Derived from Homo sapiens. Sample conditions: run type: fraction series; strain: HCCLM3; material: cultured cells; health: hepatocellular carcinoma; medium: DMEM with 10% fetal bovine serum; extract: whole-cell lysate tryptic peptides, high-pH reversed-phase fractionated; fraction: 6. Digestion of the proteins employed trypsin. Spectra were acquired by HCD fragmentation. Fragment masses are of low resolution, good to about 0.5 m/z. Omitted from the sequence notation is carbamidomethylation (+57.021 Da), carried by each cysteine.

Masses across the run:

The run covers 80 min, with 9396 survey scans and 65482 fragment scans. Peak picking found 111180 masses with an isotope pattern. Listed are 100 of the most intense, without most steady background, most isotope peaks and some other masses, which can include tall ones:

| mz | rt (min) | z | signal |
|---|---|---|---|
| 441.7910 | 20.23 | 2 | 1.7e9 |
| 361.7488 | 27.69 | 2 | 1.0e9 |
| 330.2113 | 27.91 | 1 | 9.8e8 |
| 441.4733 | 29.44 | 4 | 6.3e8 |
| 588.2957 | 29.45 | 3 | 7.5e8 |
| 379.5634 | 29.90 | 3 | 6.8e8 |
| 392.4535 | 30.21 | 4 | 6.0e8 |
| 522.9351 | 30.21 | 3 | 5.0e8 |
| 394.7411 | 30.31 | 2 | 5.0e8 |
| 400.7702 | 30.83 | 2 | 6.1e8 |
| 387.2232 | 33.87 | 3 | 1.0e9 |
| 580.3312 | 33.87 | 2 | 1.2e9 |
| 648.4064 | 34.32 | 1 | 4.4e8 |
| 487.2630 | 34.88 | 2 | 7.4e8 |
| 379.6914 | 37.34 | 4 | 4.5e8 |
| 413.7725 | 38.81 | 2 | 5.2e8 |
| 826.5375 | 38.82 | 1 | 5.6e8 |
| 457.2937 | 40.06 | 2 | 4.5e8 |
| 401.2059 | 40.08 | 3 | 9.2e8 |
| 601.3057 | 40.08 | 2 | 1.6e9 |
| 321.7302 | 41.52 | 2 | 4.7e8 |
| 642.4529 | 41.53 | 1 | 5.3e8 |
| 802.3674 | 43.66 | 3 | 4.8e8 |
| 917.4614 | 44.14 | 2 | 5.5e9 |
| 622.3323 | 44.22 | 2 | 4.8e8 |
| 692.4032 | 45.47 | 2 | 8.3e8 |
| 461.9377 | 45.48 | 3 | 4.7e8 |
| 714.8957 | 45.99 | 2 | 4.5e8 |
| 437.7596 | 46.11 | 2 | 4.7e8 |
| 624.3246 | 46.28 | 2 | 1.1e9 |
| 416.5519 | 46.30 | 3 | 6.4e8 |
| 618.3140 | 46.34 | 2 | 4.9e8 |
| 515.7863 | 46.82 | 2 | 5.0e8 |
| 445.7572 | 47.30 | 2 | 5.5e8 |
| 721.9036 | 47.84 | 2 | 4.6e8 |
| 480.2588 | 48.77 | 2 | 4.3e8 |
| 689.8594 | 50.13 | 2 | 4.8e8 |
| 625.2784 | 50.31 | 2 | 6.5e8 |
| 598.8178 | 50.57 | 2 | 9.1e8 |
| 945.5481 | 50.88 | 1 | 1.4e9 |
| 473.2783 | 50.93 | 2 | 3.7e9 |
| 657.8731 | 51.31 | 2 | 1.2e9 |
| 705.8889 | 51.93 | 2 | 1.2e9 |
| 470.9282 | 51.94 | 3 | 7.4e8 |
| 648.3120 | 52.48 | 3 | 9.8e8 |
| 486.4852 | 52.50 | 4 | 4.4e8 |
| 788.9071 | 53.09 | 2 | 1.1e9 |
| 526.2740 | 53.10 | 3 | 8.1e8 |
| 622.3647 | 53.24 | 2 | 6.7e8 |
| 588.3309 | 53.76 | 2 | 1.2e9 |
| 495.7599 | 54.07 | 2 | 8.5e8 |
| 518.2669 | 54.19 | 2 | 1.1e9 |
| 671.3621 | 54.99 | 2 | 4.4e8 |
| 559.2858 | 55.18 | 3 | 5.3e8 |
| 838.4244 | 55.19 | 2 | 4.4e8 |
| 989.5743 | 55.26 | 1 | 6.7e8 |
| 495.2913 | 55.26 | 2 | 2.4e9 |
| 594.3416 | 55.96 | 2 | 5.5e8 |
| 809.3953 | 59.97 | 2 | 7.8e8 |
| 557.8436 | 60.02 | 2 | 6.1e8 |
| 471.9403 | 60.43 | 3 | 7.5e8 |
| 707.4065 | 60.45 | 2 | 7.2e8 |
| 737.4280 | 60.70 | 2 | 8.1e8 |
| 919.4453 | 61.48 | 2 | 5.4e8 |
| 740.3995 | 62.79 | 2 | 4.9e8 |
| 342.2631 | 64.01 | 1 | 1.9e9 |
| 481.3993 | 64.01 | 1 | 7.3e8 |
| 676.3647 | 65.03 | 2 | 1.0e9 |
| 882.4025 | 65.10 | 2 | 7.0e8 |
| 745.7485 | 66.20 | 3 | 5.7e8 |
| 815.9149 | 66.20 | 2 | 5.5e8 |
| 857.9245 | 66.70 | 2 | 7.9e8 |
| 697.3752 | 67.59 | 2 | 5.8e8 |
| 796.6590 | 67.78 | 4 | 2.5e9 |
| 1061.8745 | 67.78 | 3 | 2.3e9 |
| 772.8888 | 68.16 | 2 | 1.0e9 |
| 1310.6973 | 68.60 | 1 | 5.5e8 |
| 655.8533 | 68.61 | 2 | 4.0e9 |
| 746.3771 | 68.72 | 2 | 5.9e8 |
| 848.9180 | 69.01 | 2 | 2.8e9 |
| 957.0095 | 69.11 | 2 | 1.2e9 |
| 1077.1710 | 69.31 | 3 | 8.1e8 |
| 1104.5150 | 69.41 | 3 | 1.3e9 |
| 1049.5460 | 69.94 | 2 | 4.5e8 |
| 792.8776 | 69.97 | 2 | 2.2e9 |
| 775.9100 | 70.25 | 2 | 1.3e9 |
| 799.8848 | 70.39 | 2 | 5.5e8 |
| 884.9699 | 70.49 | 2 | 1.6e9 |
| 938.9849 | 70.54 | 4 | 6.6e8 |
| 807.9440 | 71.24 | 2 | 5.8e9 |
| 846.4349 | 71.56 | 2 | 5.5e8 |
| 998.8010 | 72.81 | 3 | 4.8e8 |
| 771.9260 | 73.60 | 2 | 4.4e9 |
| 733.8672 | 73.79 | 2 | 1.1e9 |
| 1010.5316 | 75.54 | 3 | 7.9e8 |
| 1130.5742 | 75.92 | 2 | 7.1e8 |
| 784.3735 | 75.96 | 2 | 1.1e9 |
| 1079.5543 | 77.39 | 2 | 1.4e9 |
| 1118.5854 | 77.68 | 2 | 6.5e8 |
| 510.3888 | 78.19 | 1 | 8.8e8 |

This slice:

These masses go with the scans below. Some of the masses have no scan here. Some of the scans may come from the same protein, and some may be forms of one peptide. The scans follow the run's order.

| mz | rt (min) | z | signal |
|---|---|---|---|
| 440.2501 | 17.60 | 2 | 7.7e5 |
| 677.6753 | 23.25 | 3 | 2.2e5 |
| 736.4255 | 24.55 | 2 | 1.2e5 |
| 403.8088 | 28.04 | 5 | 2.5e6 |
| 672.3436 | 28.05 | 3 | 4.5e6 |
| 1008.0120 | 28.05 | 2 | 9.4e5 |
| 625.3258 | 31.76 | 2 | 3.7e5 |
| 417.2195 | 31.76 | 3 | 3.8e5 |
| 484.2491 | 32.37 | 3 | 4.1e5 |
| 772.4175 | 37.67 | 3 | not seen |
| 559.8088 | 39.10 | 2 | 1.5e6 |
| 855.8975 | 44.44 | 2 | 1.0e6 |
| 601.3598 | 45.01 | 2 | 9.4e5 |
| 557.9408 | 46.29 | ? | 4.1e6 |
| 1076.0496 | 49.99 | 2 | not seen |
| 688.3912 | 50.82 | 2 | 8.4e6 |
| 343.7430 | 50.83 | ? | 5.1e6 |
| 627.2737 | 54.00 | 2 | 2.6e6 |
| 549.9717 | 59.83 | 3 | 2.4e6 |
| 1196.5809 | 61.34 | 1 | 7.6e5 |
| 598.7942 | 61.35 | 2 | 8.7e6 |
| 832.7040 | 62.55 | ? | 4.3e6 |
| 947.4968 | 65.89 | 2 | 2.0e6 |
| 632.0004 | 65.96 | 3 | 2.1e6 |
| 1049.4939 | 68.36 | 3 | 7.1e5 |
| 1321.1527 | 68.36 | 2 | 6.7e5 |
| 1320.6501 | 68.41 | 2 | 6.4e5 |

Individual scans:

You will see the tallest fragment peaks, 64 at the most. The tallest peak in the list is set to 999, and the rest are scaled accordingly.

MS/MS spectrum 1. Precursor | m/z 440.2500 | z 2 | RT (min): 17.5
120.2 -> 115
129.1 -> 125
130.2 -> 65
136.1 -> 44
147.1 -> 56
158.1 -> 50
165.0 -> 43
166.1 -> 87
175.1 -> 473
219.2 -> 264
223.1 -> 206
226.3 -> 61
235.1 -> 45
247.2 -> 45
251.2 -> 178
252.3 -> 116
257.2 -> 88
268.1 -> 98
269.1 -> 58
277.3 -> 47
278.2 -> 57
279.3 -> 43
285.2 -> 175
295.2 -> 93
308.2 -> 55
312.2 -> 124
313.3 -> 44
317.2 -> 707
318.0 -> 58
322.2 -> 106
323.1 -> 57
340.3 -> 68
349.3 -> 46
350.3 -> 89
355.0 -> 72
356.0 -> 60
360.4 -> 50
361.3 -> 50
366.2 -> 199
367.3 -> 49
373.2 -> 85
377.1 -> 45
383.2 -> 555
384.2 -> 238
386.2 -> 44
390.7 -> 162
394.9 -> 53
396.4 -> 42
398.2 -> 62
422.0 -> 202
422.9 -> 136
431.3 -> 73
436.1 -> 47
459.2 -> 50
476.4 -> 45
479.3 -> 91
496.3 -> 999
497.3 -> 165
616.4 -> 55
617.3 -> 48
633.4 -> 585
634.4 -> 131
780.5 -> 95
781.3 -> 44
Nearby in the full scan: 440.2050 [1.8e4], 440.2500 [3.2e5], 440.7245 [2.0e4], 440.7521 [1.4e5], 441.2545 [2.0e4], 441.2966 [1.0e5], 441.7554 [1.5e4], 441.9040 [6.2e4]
Putative peptide: VFHLAHR
Probability correct: 0.99
Protein: Golgi-specific brefeldin A-resistance guanine nucleotide exchange factor 1 (GBF1, Q92538)
What each peak is: 496.3 [y4+]; 317.2 [y5++]; 633.4 [y5+]; 383.2 [y3+]; 175.1 [y1+]; 219.2 [a2+]; 384.2 [b3+]; 366.2 [b3-H2O+ or y3-NH3+]; 497.3 [b4+]; 390.7 [y6++]; 634.4 [y5+ iso1]; 312.2 [y2+]; 120.2 [Imm-F]; 780.5 [y6+]; 295.2 [y2-NH3+]; 479.3 [b4-H2O+ or y4-NH3+]; 431.3 [p-H2O++]; 616.4 [y5-NH3+]; 158.1 [y1-NH3+]; 247.2 [b2+]

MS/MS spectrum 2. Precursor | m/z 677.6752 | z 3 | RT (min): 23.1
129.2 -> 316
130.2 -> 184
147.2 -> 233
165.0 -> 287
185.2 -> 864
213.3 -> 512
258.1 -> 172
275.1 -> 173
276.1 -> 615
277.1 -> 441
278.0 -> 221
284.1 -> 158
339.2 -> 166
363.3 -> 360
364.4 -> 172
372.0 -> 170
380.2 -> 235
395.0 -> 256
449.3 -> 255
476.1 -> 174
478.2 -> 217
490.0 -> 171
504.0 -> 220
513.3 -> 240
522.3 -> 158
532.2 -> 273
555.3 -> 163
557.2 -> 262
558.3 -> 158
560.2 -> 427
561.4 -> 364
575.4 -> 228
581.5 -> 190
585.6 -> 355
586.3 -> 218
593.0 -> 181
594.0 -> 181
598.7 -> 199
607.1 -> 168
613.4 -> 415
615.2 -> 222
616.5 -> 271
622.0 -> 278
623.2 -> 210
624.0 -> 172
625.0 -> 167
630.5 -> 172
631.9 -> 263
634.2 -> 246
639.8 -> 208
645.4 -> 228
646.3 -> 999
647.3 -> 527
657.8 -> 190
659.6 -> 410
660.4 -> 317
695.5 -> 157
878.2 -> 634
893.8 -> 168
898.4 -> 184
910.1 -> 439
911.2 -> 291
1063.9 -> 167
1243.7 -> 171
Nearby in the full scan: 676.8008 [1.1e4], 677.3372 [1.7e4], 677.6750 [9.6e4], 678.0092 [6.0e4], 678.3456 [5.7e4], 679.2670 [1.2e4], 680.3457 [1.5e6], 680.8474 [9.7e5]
Putative peptide: VLPGMHHPIQM[Oxidation]KPADSEK
Probability correct: 0.65
Lower-ranked matches: VLPGM[Oxidation]HHPIQMKPADSEK - 0.30
The site of the modification is ambiguous.
Protein: CUGBP Elav-like family member 1 (CELF1, Q92879)
What each peak is (first sequence): 646.3 [y6+]; 185.2 [a2+]; 878.2 [b16++]; 276.1 [y2+]; 647.3 [y6+ iso1]; 213.3 [b2+]; 910.1 [y16++]; 363.3 [y3+]; 129.2 [y1-H2O+]; 532.2 [y5-NH3+]; 557.2 [b15+++]; 147.2 [y1+]; 478.2 [y4+]; 630.5 [y11++]

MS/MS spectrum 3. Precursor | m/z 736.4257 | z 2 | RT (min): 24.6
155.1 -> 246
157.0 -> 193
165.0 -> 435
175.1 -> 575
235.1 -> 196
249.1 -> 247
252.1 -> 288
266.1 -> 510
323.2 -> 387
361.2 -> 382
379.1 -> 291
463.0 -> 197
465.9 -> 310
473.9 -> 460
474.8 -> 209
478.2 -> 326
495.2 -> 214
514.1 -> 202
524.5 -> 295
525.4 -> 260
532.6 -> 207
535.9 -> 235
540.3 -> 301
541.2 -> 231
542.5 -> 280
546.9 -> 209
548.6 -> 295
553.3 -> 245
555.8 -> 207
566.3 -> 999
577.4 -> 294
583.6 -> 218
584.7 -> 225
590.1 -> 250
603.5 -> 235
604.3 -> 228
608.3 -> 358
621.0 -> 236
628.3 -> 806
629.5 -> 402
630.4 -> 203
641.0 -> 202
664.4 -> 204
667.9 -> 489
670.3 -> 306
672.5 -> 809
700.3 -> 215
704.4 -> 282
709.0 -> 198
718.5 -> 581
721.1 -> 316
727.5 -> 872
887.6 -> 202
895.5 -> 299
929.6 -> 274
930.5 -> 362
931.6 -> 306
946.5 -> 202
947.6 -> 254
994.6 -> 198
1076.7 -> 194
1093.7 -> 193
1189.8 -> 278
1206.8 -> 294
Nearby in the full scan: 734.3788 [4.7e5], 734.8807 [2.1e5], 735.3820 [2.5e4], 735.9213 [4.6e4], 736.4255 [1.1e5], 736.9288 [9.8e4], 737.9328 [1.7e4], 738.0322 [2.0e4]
Putative peptide: HQLVVSSPPRPVR
Probability correct: 0.99
Protein: Protein O-mannosyl-transferase 1 (POMT1, Q9Y6A1)
What each peak is: 727.5 [p-H2O++]; 175.1 [y1+]; 266.1 [b2+]; 667.9 [y12++]; 361.2 [y6++ or b3-H2O+]; 478.2 [b4+]; 895.5 [y8+]; 577.4 [b5+]; 1206.8 [y11+]; 379.1 [b3+]; 704.4 [y6-NH3+]; 249.1 [b2-NH3+]; 664.4 [b6+]; 994.6 [y9+]; 1093.7 [y10+]; 157.0 [y1-H2O+]

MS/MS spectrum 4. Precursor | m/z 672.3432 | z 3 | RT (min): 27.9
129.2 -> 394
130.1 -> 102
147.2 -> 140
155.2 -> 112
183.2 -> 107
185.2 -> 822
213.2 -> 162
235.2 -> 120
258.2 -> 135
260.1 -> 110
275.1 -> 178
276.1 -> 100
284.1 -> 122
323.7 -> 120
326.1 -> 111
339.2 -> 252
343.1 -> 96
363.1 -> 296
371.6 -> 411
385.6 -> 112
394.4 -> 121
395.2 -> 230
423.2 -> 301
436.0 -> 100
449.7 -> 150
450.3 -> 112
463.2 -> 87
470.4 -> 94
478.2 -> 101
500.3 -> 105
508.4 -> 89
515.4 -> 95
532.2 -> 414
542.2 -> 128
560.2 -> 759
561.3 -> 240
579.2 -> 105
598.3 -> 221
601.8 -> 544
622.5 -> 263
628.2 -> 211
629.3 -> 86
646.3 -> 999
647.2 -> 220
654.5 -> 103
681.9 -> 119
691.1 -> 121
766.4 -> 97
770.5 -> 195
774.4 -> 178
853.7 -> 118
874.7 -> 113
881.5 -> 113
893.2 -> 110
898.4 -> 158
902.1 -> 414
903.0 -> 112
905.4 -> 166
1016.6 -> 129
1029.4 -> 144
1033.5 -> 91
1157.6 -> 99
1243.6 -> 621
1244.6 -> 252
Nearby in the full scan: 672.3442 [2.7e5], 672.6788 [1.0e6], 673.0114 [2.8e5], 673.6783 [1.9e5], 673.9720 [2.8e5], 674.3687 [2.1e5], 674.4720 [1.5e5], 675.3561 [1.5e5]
Putative peptide: VLPGMHHPIQMKPADSEK
Probability correct: 0.99
Protein: CUGBP Elav-like family member 1 (CELF1, Q92879)
What each peak is: 646.3 [y6+]; 185.2 [a2+]; 1243.6 [y11+]; 601.8 [y16+++]; 902.1 [y16++]; 532.2 [y5-NH3+]; 129.2 [y1-H2O+]; 363.1 [y3+]; 622.5 [y11++]; 1244.6 [y11+ iso1]; 647.2 [y6+ iso1]; 774.4 [y7+]; 275.1 [y5++]; 905.4 [y8+]; 213.2 [b2+]; 147.2 [y1+]; 258.2 [y2-H2O+]; 691.1 [y12++]; 323.7 [y6++]; 853.7 [y15++]; 478.2 [y4+]; 1033.5 [y9+]; 508.4 [y9-H2O++]

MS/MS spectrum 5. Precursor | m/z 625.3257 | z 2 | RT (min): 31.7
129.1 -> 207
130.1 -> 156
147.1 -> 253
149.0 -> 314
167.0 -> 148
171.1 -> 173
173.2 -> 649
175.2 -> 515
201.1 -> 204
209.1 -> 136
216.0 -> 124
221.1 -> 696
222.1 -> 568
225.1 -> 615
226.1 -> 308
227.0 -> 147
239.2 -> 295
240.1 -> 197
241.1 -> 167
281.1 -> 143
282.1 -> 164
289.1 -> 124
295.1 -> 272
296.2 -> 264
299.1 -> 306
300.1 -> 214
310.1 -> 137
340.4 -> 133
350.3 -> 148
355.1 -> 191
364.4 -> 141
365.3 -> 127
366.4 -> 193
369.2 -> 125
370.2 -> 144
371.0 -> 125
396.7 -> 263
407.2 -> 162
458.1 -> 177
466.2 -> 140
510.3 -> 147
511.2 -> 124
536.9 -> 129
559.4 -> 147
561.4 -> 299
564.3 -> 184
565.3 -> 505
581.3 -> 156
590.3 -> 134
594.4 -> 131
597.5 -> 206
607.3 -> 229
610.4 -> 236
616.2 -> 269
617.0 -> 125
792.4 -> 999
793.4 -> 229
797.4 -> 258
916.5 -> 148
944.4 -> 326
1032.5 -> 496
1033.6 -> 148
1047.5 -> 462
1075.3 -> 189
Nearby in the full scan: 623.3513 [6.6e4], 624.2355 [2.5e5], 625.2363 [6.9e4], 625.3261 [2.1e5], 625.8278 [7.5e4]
Putative peptide: SITRPNAGFMR
Probability correct: 0.99
Protein: Protein phosphatase Slingshot homolog 1 (SSH1, Q8WYL5)
What each peak is: 792.4 [y7+]; 173.2 [a2+]; 175.2 [y1+]; 944.4 [b9+]; 616.2 [p-H2O++]; 396.7 [y7++]; 797.4 [b8+]; 793.4 [y7+ iso1]; 201.1 [b2+]; 564.3 [y5-NH3+]; 458.1 [b4+]; 581.3 [y5+]; 510.3 [y4+]; 289.1 [y2-NH3+]

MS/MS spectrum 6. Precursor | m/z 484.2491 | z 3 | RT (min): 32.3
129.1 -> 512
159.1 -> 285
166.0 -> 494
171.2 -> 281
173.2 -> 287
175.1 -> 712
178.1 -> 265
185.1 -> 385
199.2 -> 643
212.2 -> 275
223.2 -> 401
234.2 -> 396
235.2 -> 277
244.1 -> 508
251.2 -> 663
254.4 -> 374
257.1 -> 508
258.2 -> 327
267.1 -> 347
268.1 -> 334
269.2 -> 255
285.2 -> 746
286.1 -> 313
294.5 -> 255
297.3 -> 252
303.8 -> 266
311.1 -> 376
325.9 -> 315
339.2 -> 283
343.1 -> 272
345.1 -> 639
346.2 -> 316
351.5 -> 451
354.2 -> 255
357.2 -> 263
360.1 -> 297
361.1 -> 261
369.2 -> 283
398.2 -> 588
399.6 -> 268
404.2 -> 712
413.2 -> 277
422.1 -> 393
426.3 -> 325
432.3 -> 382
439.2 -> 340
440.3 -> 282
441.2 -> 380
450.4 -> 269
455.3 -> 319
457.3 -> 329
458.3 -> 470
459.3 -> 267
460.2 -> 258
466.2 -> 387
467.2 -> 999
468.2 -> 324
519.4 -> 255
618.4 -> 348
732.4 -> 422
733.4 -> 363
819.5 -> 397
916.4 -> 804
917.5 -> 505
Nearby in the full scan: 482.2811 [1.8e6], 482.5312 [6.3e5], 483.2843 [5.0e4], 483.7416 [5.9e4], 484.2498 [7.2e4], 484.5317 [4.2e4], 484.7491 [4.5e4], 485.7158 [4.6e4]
Putative peptide: LHFHPSNCLAVR
Probability correct: 0.99
Protein: Kelch-like protein 8 (KLHL8, Q9P2G9)
What each peak is: 916.4 [y8+]; 175.1 [y1+]; 251.2 [b2+]; 345.1 [y3+]; 398.2 [b3+]; 917.5 [y8+ iso1]; 458.3 [y4+]; 732.4 [y6+]; 223.2 [a2+]; 819.5 [y7+]; 618.4 [y5+]; 360.1 [b6++]; 173.2 [y3++]

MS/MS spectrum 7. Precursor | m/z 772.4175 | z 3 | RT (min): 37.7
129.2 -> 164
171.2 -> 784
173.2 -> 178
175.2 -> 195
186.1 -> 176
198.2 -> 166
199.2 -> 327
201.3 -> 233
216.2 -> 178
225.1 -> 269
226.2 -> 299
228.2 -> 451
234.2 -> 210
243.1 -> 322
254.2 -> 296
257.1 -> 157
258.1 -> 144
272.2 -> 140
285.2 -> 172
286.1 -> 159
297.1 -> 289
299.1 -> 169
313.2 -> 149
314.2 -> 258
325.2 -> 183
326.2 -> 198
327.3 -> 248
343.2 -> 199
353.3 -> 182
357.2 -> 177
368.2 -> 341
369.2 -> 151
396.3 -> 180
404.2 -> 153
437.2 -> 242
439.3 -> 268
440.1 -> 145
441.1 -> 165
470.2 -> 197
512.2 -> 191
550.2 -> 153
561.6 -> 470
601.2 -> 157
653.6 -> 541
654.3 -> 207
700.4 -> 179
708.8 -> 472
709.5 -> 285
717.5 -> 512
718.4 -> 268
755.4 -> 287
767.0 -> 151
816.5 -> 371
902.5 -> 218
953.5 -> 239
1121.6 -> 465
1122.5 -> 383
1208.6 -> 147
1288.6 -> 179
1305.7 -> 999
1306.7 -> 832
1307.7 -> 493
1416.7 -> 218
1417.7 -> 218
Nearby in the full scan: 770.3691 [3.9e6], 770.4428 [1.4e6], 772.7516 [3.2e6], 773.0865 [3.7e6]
Putative peptide: VVQNAASIVQPSPAHVGQQGLSK
Probability correct: 0.99
Protein: Transcriptional repressor p66-beta (GATAD2B, Q8WXI9)
What each peak is: 1305.7 [y13+]; 1306.7 [y13+ iso1]; 171.2 [a2+]; 653.6 [y13++]; 717.5 [y7+ or y14++]; 561.6 [y11++]; 1121.6 [y11+]; 1122.5 [y11+ iso1]; 816.5 [y8+]; 199.2 [b2+]; 327.3 [b3+]; 953.5 [y9+]; 902.5 [y18++]; 234.2 [y2+]; 512.2 [b5+]; 700.4 [y7-NH3+]; 216.2 [y2-H2O+]; 299.1 [a3+]; 441.1 [b4+]; 129.2 [y1-H2O+]; 404.2 [y4+]; 767.0 [y15++]; 1208.6 [y12+]

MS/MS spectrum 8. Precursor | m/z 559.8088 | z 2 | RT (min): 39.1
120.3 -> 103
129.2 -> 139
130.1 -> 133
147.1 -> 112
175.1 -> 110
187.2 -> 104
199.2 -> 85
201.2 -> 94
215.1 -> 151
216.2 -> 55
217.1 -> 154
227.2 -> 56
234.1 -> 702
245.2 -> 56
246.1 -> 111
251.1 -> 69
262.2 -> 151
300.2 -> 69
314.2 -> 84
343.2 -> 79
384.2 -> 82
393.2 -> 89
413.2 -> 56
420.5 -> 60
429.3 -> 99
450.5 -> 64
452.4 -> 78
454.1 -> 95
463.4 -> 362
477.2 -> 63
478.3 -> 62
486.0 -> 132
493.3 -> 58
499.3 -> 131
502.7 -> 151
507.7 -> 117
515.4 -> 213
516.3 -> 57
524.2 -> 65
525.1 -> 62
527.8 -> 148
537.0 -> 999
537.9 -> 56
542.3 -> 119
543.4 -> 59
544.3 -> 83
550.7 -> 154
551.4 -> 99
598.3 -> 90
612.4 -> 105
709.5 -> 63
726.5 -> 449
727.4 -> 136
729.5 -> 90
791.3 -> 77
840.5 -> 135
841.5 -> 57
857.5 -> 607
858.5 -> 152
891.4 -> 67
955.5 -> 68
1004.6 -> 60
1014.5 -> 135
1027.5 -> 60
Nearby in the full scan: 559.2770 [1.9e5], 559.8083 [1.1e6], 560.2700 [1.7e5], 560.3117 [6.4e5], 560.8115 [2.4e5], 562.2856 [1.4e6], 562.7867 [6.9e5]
Putative peptide: NFMNIRPVK
Probability correct: 0.99
Protein: 2'-5'-oligoadenylate synthase 3 (OAS3, Q9Y6K5)
What each peak is: 234.1 [a2+]; 857.5 [y7+]; 726.5 [y6+]; 550.7 [p-H2O++]; 858.5 [y7+ iso1]; 262.2 [b2+]; 502.7 [y8++]; 129.2 [y1-H2O+]; 727.4 [y6+ iso1]; 840.5 [y7-NH3+]; 499.3 [y4+]; 147.1 [y1+]; 246.1 [y2+]; 612.4 [y5+]; 120.3 [Imm-F]; 429.3 [y7++]; 393.2 [b3+]; 343.2 [y3+]; 955.5 [b8-NH3+]; 709.5 [y6-NH3+]; 1004.6 [y8+]; 841.5 [y7-NH3+ iso1]; 245.2 [b2-NH3+]

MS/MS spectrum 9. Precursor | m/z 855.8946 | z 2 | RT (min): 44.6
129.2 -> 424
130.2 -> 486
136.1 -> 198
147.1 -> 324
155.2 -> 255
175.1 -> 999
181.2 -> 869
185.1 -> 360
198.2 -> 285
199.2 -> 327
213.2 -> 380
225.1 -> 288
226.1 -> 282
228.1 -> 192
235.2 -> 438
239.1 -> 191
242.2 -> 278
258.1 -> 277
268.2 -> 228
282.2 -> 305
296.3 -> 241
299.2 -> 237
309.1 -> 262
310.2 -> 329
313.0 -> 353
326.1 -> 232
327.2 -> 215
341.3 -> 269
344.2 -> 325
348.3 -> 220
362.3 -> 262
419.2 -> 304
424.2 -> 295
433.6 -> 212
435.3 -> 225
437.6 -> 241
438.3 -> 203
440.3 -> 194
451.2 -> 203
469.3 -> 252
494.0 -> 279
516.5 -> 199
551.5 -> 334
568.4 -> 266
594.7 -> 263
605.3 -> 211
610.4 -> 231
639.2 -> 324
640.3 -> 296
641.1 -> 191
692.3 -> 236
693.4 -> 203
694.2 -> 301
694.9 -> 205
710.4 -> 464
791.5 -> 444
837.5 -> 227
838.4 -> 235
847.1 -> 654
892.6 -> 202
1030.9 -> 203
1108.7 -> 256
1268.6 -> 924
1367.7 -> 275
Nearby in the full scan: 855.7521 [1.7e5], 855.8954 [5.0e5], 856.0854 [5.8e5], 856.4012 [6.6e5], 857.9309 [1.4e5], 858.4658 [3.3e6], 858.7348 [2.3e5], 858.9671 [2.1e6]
Putative peptide: QNTVCTCHAGFFLR
Probability correct: 0.99
Protein: Tumor necrosis factor receptor superfamily member 1A (TNFRSF1A, P19438)
What each peak is: 175.1 [y1+]; 1268.6 [y10+]; 847.1 [p-H2O++]; 710.4 [y6+]; 344.2 [b3+]; 639.2 [y5+]; 424.2 [y7++]; 225.1 [b2-H2O+]; 1367.7 [y11+]; 1108.7 [y9+]; 326.1 [b3-H2O+]; 435.3 [y3+]

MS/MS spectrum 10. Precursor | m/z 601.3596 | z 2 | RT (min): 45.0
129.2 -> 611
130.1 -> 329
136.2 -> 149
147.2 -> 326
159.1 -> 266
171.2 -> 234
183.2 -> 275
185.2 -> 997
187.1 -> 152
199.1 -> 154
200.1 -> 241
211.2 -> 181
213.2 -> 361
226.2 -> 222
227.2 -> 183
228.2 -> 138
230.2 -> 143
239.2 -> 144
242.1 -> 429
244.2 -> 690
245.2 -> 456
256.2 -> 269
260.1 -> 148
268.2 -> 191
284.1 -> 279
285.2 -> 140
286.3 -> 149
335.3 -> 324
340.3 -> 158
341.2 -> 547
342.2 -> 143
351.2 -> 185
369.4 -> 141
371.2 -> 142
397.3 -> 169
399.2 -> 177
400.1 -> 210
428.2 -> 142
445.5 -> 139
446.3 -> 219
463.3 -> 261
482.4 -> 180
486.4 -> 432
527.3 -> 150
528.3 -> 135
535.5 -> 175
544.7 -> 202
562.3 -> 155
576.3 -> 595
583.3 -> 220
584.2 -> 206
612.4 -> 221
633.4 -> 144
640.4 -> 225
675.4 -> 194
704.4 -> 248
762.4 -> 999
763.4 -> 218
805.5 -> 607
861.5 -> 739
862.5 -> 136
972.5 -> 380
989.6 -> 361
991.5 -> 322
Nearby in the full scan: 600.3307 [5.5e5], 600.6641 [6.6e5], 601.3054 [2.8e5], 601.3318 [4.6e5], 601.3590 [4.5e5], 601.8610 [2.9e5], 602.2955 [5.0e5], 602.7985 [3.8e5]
Putative peptide: VLQVSVLQSTK
Probability correct: 0.99
Protein: 2',5'-phosphodiesterase 12 (PDE12, Q6L8Q7)
What each peak is: 762.4 [y7+]; 185.2 [a2+]; 861.5 [y8+]; 576.3 [y5+]; 341.2 [b3+]; 989.6 [y9+]; 213.2 [b2+]; 147.2 [y1+]; 335.3 [y3+]; 463.3 [y4+]; 763.4 [y7+ iso1]; 675.4 [y6+]; 527.3 [b5+]; 230.2 [y2-H2O+]; 862.5 [y8+ iso1]

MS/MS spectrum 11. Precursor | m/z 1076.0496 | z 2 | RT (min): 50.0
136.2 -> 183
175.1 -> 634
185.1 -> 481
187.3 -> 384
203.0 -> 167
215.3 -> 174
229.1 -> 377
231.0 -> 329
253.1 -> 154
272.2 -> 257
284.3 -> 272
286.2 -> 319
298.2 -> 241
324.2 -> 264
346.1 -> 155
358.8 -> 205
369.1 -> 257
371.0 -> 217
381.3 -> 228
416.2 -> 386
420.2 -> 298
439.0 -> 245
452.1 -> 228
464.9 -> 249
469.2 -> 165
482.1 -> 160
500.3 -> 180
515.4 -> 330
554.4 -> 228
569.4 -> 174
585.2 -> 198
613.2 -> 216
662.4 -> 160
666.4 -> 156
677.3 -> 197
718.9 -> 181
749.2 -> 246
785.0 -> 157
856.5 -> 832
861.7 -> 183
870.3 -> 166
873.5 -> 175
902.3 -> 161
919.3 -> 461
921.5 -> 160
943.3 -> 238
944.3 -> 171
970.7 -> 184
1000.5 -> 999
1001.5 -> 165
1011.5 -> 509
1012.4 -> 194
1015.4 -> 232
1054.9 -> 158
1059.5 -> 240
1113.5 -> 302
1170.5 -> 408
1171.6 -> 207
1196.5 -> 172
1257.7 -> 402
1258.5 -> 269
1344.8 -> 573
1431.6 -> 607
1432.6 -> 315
Putative peptide: TITTTTTSSSGLGSPMIVGSPR
Probability correct: 0.99
Protein: Myeloid-associated differentiation marker (MYADM, Q96S97)
What each peak is: 1000.5 [y10+]; 856.5 [y8+]; 175.1 [y1+]; 1431.6 [y15+]; 1344.8 [y14+]; 1170.5 [y12+]; 1257.7 [y13+]; 416.2 [y4+]; 187.3 [a2+]; 515.4 [y5+]; 1432.6 [y15+ iso1]; 1113.5 [y11+]; 1258.5 [y13+ iso1]; 272.2 [y2+]; 298.2 [b3-H2O+]; 943.3 [y9+]; 1171.6 [y12+ iso1]; 500.3 [b5-H2O+]; 215.3 [b2+]; 944.3 [y9+ iso1]; 1001.5 [y10+ iso1]

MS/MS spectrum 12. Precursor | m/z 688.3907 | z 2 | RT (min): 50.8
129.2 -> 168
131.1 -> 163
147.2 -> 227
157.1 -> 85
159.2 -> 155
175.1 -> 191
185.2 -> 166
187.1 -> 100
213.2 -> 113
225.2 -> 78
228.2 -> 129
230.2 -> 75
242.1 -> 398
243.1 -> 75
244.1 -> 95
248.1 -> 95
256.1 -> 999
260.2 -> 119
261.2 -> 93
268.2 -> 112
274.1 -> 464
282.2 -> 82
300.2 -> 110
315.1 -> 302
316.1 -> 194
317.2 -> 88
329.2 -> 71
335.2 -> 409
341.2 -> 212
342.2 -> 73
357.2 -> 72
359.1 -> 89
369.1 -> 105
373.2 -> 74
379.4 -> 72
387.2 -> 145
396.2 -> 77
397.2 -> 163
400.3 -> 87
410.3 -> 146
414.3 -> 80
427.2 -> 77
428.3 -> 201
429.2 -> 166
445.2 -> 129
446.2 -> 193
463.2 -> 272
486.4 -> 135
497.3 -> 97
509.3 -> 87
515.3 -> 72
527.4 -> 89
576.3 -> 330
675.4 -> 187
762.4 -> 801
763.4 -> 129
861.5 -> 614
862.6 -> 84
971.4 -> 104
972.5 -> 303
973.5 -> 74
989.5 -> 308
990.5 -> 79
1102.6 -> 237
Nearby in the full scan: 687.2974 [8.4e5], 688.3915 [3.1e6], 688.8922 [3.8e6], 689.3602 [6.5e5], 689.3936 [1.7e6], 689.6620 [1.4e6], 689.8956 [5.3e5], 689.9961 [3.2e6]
Against scan 10, the neutral mass is about 174.06 Da heavier. Shared peaks include that scan's y1+, y3+, y4+, y5+, y6+, y7+, y8+ and y9+. Moved by the same mass: that scan's b2+ to 387.2 (b4+ here), b3+ to 515.3 (b5+ here).
Putative peptide: SSVLQVSVLQSTK
Probability correct: 0.99
Protein: 2',5'-phosphodiesterase 12 (PDE12, Q6L8Q7)
What each peak is: 256.1 [b3-H2O+]; 762.4 [y7+]; 861.5 [y8+]; 274.1 [b3+]; 335.2 [y3+]; 576.3 [y5+]; 989.5 [y9+]; 972.5 [y9-NH3+]; 463.2 [y4+]; 1102.6 [y10+]; 147.2 [y1+]; 446.2 [y4-NH3+]; 175.1 [b2+]; 675.4 [y6+]; 129.2 [y1-H2O+]; 387.2 [b4+]; 445.2 [y4-H2O+]; 763.4 [y7+ iso1]; 497.3 [b5-H2O+]; 248.1 [y2+]; 359.1 [a4+]; 157.1 [b2-H2O+]; 862.6 [y8+ iso1]; 990.5 [y9+ iso1]; 230.2 [y2-H2O+]; 973.5 [y9-NH3+ iso1]; 515.3 [b5+]; 329.2 [y6-H2O++]

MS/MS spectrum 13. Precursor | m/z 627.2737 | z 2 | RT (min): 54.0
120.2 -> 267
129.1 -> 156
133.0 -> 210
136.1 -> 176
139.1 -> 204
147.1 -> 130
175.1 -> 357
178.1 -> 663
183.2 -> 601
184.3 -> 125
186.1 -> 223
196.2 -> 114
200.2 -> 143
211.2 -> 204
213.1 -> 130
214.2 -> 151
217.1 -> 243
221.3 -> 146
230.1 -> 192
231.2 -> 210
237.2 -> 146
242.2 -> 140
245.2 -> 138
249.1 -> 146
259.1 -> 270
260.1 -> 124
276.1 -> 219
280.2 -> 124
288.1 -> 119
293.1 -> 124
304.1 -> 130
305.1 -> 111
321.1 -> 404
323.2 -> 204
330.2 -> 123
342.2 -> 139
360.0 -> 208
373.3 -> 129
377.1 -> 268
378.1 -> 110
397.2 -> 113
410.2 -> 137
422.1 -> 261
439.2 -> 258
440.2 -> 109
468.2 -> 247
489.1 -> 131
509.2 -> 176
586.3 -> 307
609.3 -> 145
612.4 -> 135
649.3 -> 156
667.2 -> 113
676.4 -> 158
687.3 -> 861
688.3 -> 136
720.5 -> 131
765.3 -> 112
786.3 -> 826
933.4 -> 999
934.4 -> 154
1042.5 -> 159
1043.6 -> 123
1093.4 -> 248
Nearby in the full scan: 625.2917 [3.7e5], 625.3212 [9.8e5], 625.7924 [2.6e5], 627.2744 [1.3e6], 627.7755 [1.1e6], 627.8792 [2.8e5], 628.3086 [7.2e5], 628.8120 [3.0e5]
Putative peptide: CCFVTFYTR
Probability correct: 0.99
Protein: CUGBP Elav-like family member 1 (CELF1, Q92879) (or a close relative)
What each peak is: 933.4 [y7+]; 687.3 [y5+]; 786.3 [y6+]; 321.1 [b2+]; 175.1 [y1+]; 586.3 [y4+]; 259.1 [y2-NH3+]; 439.2 [y3+]; 1093.4 [y8+]; 468.2 [b3+]; 276.1 [y2+]; 133.0 [a1+]; 136.1 [Imm-Y]; 934.4 [y7+ iso1]; 688.3 [y5+ iso1]; 293.1 [a2+]

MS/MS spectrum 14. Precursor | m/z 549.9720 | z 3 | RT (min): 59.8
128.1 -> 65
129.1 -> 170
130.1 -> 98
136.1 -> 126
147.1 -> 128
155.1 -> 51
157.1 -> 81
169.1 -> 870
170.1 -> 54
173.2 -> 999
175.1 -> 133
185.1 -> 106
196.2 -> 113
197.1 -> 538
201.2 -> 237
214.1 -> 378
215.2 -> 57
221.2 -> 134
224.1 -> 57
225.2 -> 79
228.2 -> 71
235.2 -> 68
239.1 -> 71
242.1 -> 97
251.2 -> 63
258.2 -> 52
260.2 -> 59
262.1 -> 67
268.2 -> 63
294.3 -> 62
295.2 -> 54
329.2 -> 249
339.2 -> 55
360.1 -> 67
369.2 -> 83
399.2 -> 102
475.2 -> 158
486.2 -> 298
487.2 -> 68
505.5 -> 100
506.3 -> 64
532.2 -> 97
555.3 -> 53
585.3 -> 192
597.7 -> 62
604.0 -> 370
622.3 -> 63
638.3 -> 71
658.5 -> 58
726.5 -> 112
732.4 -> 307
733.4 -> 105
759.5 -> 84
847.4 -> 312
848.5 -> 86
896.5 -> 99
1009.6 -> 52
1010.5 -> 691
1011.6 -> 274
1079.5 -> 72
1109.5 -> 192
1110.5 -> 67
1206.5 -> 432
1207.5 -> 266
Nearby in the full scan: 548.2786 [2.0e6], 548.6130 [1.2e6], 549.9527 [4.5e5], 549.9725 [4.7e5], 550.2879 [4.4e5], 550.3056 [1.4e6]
Putative peptide: PVAADGQLHTLGDLLK
Probability correct: 0.99
Protein: Autophagy protein 5 (ATG5, Q9H1Y0)
What each peak is: 169.1 [a2+]; 197.1 [b2+]; 129.1 [y1-H2O+]; 147.1 [y1+]; 726.5 [y14++]; 399.2 [y11+++]; 505.5 [y9++]; 896.5 [y8+]; 242.1 [y2-H2O+]; 759.5 [y7+]; 638.3 [b13++]; 622.3 [b7-NH3+]; 268.2 [b3+]; 597.7 [y11++]; 260.2 [y2+]; 658.5 [y6+]; 339.2 [b4+]; 1009.6 [y9+]

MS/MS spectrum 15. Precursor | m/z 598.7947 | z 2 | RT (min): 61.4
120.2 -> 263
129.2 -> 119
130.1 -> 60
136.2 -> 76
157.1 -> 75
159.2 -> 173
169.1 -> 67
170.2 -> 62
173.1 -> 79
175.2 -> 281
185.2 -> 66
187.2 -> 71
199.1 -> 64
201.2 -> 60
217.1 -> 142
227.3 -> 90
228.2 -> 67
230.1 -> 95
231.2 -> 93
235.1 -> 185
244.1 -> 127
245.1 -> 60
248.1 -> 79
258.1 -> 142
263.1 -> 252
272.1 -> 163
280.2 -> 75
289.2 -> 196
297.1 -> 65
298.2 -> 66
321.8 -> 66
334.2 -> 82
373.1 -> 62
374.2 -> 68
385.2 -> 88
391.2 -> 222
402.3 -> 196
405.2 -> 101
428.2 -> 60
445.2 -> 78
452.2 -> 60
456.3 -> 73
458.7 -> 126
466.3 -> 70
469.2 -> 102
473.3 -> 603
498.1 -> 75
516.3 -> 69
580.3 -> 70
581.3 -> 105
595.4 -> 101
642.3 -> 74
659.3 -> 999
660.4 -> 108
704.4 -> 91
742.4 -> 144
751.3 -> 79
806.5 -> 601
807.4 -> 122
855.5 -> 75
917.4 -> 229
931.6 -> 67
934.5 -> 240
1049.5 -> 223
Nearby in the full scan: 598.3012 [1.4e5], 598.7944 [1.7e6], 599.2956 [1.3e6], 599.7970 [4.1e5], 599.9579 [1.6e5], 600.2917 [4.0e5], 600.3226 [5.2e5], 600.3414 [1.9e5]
Putative peptide: FDQFWAINR
Probability correct: 0.99
Protein: Autophagy protein 5 (ATG5, Q9H1Y0)
What each peak is: 659.3 [y5+]; 473.3 [y4+]; 806.5 [y6+]; 175.2 [y1+]; 263.1 [b2+]; 934.5 [y7+]; 917.4 [y7-NH3+]; 1049.5 [y8+]; 391.2 [b3+]; 289.2 [y2+]; 402.3 [y3+]; 235.1 [a2+]; 159.2 [Imm-W]; 272.1 [y2-NH3+]; 807.4 [y6+ iso1]; 660.4 [y5+ iso1]; 385.2 [y3-NH3+]; 157.1 [y1-H2O+]; 642.3 [y5-NH3+]; 456.3 [y4-NH3+]; 374.2 [b3-NH3+]; 373.1 [b3-H2O+]

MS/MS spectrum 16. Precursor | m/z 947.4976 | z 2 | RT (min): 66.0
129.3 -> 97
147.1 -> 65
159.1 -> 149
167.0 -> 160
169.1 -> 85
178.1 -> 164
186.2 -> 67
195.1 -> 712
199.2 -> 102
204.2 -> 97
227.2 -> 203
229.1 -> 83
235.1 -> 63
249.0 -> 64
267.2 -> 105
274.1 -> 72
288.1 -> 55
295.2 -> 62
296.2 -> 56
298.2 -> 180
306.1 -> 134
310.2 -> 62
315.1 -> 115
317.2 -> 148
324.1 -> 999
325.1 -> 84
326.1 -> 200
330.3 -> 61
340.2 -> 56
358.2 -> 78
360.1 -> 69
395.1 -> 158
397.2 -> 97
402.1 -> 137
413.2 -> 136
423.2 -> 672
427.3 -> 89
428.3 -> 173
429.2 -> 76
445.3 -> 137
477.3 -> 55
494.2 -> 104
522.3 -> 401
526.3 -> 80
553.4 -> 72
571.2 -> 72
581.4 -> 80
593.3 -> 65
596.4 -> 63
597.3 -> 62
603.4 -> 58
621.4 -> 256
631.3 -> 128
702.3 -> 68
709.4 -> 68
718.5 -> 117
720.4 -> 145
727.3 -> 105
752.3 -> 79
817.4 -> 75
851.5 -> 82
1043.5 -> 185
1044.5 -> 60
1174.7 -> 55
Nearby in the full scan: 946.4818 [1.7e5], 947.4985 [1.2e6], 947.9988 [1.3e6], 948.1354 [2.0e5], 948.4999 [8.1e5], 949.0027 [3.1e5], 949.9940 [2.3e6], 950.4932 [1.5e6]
Putative peptide: GHEVVVVMPEVSWQLGK
Probability correct: 0.99
Protein: UDP-glucuronosyltransferase 1A8 (UGT1A8, Q9HAW9)
What each peak is: 324.1 [b3+]; 195.1 [b2+]; 423.2 [b4+]; 522.3 [b5+]; 621.4 [b6+]; 1043.5 [y9+]; 428.3 [y4-NH3+]; 178.1 [b2-NH3+]; 167.0 [a2+]; 395.1 [a4+]; 159.1 [Imm-W]; 317.2 [y3+]; 720.4 [b7+]; 445.3 [y4+]; 306.1 [b3-H2O+]; 631.3 [y5+]; 718.5 [y6+]; 494.2 [a5+]; 204.2 [y2+]; 427.3 [y4-H2O+]; 851.5 [b8+]; 817.4 [y7+]; 702.3 [b7-H2O+]; 186.2 [y2-H2O+]; 147.1 [y1+]; 593.3 [a6+]; 1044.5 [y9+ iso1]; 603.4 [b6-H2O+]; 1174.7 [y10+]

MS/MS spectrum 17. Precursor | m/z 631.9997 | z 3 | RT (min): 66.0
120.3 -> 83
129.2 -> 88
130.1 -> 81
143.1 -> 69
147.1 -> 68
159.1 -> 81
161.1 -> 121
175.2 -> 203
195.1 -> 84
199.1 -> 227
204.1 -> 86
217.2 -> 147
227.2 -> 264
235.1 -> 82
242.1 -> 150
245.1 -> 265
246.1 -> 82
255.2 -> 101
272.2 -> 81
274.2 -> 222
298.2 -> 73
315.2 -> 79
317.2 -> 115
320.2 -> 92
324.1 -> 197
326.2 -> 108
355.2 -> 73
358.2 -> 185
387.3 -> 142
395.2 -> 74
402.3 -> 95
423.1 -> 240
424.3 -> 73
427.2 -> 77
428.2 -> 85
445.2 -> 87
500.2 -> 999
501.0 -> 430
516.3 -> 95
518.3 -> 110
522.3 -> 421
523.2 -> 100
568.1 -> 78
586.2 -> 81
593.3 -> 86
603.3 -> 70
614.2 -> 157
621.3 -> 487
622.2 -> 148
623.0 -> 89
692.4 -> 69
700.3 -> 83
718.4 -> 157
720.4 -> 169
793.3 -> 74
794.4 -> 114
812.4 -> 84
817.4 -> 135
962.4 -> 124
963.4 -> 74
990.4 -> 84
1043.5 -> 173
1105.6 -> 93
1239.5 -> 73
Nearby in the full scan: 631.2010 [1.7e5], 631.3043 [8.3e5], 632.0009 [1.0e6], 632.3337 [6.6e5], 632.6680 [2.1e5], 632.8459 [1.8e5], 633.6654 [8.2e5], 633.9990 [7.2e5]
Same neutral mass as scan 16, at another charge and at about the same time. Recurring here: scan 16's b7+, y1+, y2+, y3+, y4+, y6+, y7+ and y9+.
Putative peptide: GHEVVVVMPEVSWQLGK
Probability correct: 0.99
Protein: UDP-glucuronosyltransferase 1A8 (UGT1A8, Q9HAW9)
What each peak is: 621.3 [b6+]; 522.3 [b5+ or y9++]; 423.1 [b4+]; 324.1 [b3+]; 1043.5 [y9+]; 720.4 [b7+]; 718.4 [y6+]; 622.2 [b6+ iso1]; 817.4 [y7+]; 317.2 [y3+]; 129.2 [y1-H2O+]; 445.2 [y4+]; 204.1 [y2+]; 593.3 [a6+]; 428.2 [y4-NH3+]; 195.1 [b2+]; 159.1 [Imm-W]; 427.2 [y4-H2O+]; 395.2 [a4+]; 424.3 [b4+ iso1]; 603.3 [b6-H2O+]; 692.4 [a7+]; 147.1 [y1+]

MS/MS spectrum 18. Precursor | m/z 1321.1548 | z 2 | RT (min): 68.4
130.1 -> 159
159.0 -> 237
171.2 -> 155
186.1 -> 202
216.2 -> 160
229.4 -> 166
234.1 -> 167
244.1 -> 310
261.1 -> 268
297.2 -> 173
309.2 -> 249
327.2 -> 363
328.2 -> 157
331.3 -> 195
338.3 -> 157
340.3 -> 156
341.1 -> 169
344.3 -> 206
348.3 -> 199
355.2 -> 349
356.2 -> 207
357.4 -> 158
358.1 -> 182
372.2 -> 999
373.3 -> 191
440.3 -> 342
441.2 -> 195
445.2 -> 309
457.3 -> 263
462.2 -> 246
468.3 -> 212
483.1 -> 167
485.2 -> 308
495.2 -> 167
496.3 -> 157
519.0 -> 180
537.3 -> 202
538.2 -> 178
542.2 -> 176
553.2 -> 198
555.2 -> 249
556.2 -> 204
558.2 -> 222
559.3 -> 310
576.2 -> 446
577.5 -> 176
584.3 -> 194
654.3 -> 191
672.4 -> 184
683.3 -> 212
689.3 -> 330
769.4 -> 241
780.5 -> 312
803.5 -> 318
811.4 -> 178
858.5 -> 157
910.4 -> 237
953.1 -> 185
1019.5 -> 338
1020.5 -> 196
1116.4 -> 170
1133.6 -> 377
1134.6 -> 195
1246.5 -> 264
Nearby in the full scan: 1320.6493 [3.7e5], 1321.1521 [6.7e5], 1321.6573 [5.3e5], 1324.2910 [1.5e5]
Putative peptide: WGQLPTQLDQNLLNSENLNNNSK with an M+1 precursor
Probability correct: 0.99
Protein: Protein phosphatase Slingshot homolog 1 (SSH1, Q8WYL5)
What each peak is: 372.2 [b3+]; 576.2 [y5+]; 1133.6 [y10+]; 355.2 [b3-NH3+]; 1019.5 [y9+]; 689.3 [y6+]; 803.5 [y7+]; 244.1 [b2+]; 559.3 [y5-NH3+]; 445.2 [y4-NH3+]; 485.2 [b4+]; 1246.5 [y11+]; 457.3 [a4+]; 462.2 [y4+]; 558.2 [y5-H2O+]; 683.3 [b6+]; 468.3 [b4-NH3+]; 344.3 [a3+]; 348.3 [y3+]; 1020.5 [y9+ iso1]; 1134.6 [y10+ iso1]; 373.3 [b3+ iso1]; 672.4 [y6-NH3+]; 811.4 [b7+]; 1116.4 [y10-NH3+]; 234.1 [y2+]; 216.2 [a2+ or y2-H2O+]; 130.1 [y1-NH3+]

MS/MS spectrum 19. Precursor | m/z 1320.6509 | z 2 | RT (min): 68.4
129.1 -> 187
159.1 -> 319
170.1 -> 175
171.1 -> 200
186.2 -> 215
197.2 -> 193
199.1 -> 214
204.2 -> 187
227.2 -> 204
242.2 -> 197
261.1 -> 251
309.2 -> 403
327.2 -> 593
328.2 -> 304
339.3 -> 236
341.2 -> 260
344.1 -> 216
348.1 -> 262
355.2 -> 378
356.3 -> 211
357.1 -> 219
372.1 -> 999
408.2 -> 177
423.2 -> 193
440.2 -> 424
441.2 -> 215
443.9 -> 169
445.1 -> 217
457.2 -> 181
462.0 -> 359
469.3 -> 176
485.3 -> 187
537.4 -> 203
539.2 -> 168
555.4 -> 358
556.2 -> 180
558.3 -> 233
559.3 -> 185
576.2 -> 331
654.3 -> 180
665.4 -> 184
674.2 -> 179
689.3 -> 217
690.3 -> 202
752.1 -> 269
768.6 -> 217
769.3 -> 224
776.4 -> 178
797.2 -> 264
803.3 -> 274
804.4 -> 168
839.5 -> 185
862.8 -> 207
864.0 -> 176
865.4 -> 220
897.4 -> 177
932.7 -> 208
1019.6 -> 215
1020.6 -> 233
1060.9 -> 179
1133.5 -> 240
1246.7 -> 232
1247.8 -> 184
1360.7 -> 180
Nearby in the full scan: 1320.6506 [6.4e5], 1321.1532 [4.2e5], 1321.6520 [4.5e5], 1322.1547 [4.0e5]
Putative peptide: WGQLPTQLDQNLLNSENLNNNSK
Probability correct: 0.99
Protein: Protein phosphatase Slingshot homolog 1 (SSH1, Q8WYL5)
What each peak is: 372.1 [b3+]; 355.2 [b3-NH3+]; 462.0 [y4+]; 576.2 [y5+]; 803.3 [y7+]; 348.1 [y3+]; 1133.5 [y10+]; 445.1 [y4-NH3+]; 689.3 [y6+]; 344.1 [a3+]; 485.3 [b4+]; 665.4 [b6-H2O+]; 457.2 [a4+]; 804.4 [y7+ iso1]

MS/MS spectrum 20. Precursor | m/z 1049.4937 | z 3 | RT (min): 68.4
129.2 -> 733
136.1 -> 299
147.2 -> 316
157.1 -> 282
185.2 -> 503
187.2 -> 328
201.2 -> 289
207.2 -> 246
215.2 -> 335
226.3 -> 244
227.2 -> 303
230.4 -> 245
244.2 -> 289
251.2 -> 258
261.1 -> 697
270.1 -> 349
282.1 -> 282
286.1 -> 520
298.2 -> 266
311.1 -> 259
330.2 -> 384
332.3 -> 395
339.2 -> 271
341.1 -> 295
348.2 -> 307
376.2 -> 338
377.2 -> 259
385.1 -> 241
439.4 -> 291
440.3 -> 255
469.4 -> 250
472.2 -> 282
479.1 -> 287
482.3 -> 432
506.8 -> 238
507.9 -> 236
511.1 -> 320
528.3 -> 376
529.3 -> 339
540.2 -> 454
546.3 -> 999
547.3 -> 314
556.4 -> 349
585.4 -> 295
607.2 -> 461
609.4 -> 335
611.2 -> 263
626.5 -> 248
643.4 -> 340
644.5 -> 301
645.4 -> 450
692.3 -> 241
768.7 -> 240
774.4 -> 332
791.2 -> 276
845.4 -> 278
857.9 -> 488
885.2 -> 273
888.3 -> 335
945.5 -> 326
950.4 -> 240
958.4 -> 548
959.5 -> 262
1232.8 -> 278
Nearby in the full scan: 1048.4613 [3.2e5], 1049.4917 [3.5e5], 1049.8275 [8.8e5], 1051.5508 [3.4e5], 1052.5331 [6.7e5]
Putative peptide: FSLAHSMLAISGHLDSDDDSGSGSLVGIDNK with an M+1 precursor
Probability correct: 0.90
Protein: TSC22 domain family protein 4 (TSC22D4, Q9Y3Q8)
What each peak is: 546.3 [y5+]; 129.2 [y1-H2O+]; 261.1 [y2+]; 958.4 [b9+]; 645.4 [y6+]; 330.2 [b3-H2O+]; 556.4 [b5+]; 643.4 [b6+]; 376.2 [y3+]; 774.4 [b7+]; 147.2 [y1+]; 547.3 [y5+ iso1]; 348.2 [b3+]; 244.2 [y2-NH3+]; 472.2 [y4-NH3+]; 845.4 [y8+]; 791.2 [b15++]; 959.5 [b9+ iso1]; 692.3 [y21+++]

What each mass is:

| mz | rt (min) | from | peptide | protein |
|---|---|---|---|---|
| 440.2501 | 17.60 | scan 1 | VFHLAHR | GBF1 |
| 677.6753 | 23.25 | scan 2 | VLPGMHHPIQM[Oxidation]KPADSEK (site uncertain) | CELF1 |
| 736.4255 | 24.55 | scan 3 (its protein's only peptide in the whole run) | HQLVVSSPPRPVR | POMT1 (rests on one peptide) |
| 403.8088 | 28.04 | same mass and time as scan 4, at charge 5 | VLPGMHHPIQMKPADSEK | CELF1 |
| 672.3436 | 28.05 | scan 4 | VLPGMHHPIQMKPADSEK | CELF1 |
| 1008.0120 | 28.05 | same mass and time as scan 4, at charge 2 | VLPGMHHPIQMKPADSEK | CELF1 |
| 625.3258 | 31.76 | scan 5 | SITRPNAGFMR | SSH1 |
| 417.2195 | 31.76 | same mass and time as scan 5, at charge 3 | SITRPNAGFMR | SSH1 |
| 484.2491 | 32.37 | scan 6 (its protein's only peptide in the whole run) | LHFHPSNCLAVR | KLHL8 (rests on one peptide) |
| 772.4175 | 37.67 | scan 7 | VVQNAASIVQPSPAHVGQQGLSK | GATAD2B |
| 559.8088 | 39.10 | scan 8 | NFMNIRPVK | OAS3 |
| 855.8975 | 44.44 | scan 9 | QNTVCTCHAGFFLR | TNFRSF1A |
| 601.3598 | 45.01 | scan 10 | VLQVSVLQSTK | PDE12 |
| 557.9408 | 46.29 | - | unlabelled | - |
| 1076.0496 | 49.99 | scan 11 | TITTTTTSSSGLGSPMIVGSPR | MYADM |
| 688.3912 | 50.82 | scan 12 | SSVLQVSVLQSTK | PDE12 |
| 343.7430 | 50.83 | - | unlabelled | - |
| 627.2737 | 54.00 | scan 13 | CCFVTFYTR | CELF1 (or a close relative) |
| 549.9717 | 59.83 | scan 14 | PVAADGQLHTLGDLLK | ATG5 |
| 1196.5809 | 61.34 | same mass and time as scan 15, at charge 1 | FDQFWAINR | ATG5 |
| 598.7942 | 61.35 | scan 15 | FDQFWAINR | ATG5 |
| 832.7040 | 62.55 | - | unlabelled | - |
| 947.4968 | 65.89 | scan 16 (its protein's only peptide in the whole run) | GHEVVVVMPEVSWQLGK | UGT1A8 (rests on one peptide) |
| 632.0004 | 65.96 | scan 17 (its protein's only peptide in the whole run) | GHEVVVVMPEVSWQLGK | UGT1A8 (rests on one peptide) |
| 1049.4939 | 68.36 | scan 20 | FSLAHSMLAISGHLDSDDDSGSGSLVGIDNK with an M+1 precursor | TSC22D4 |
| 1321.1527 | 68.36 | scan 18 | WGQLPTQLDQNLLNSENLNNNSK with an M+1 precursor | SSH1 |
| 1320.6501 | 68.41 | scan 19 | WGQLPTQLDQNLLNSENLNNNSK | SSH1 |

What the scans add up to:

- Scans 2, 4 and 13: 2 peptides of CUGBP Elav-like family member 1 (CELF1, Q92879). These scans cover residues 61-69 and 84-101 of its 486 residues. 1 of the peptides could also come from a close relative.
- Scans 5, 18 and 19: 2 peptides of Protein phosphatase Slingshot homolog 1 (SSH1, Q8WYL5). These scans cover residues 428-438 and 601-623 of its 1049 residues.
- Scans 10 and 12: 2 peptides of 2',5'-phosphodiesterase 12 (PDE12, Q6L8Q7). These scans cover residues 432-444 of its 609 residues.
- Scans 14 and 15: 2 peptides of Autophagy protein 5 (ATG5, Q9H1Y0). These scans cover residues 162-170 and 205-220 of its 275 residues.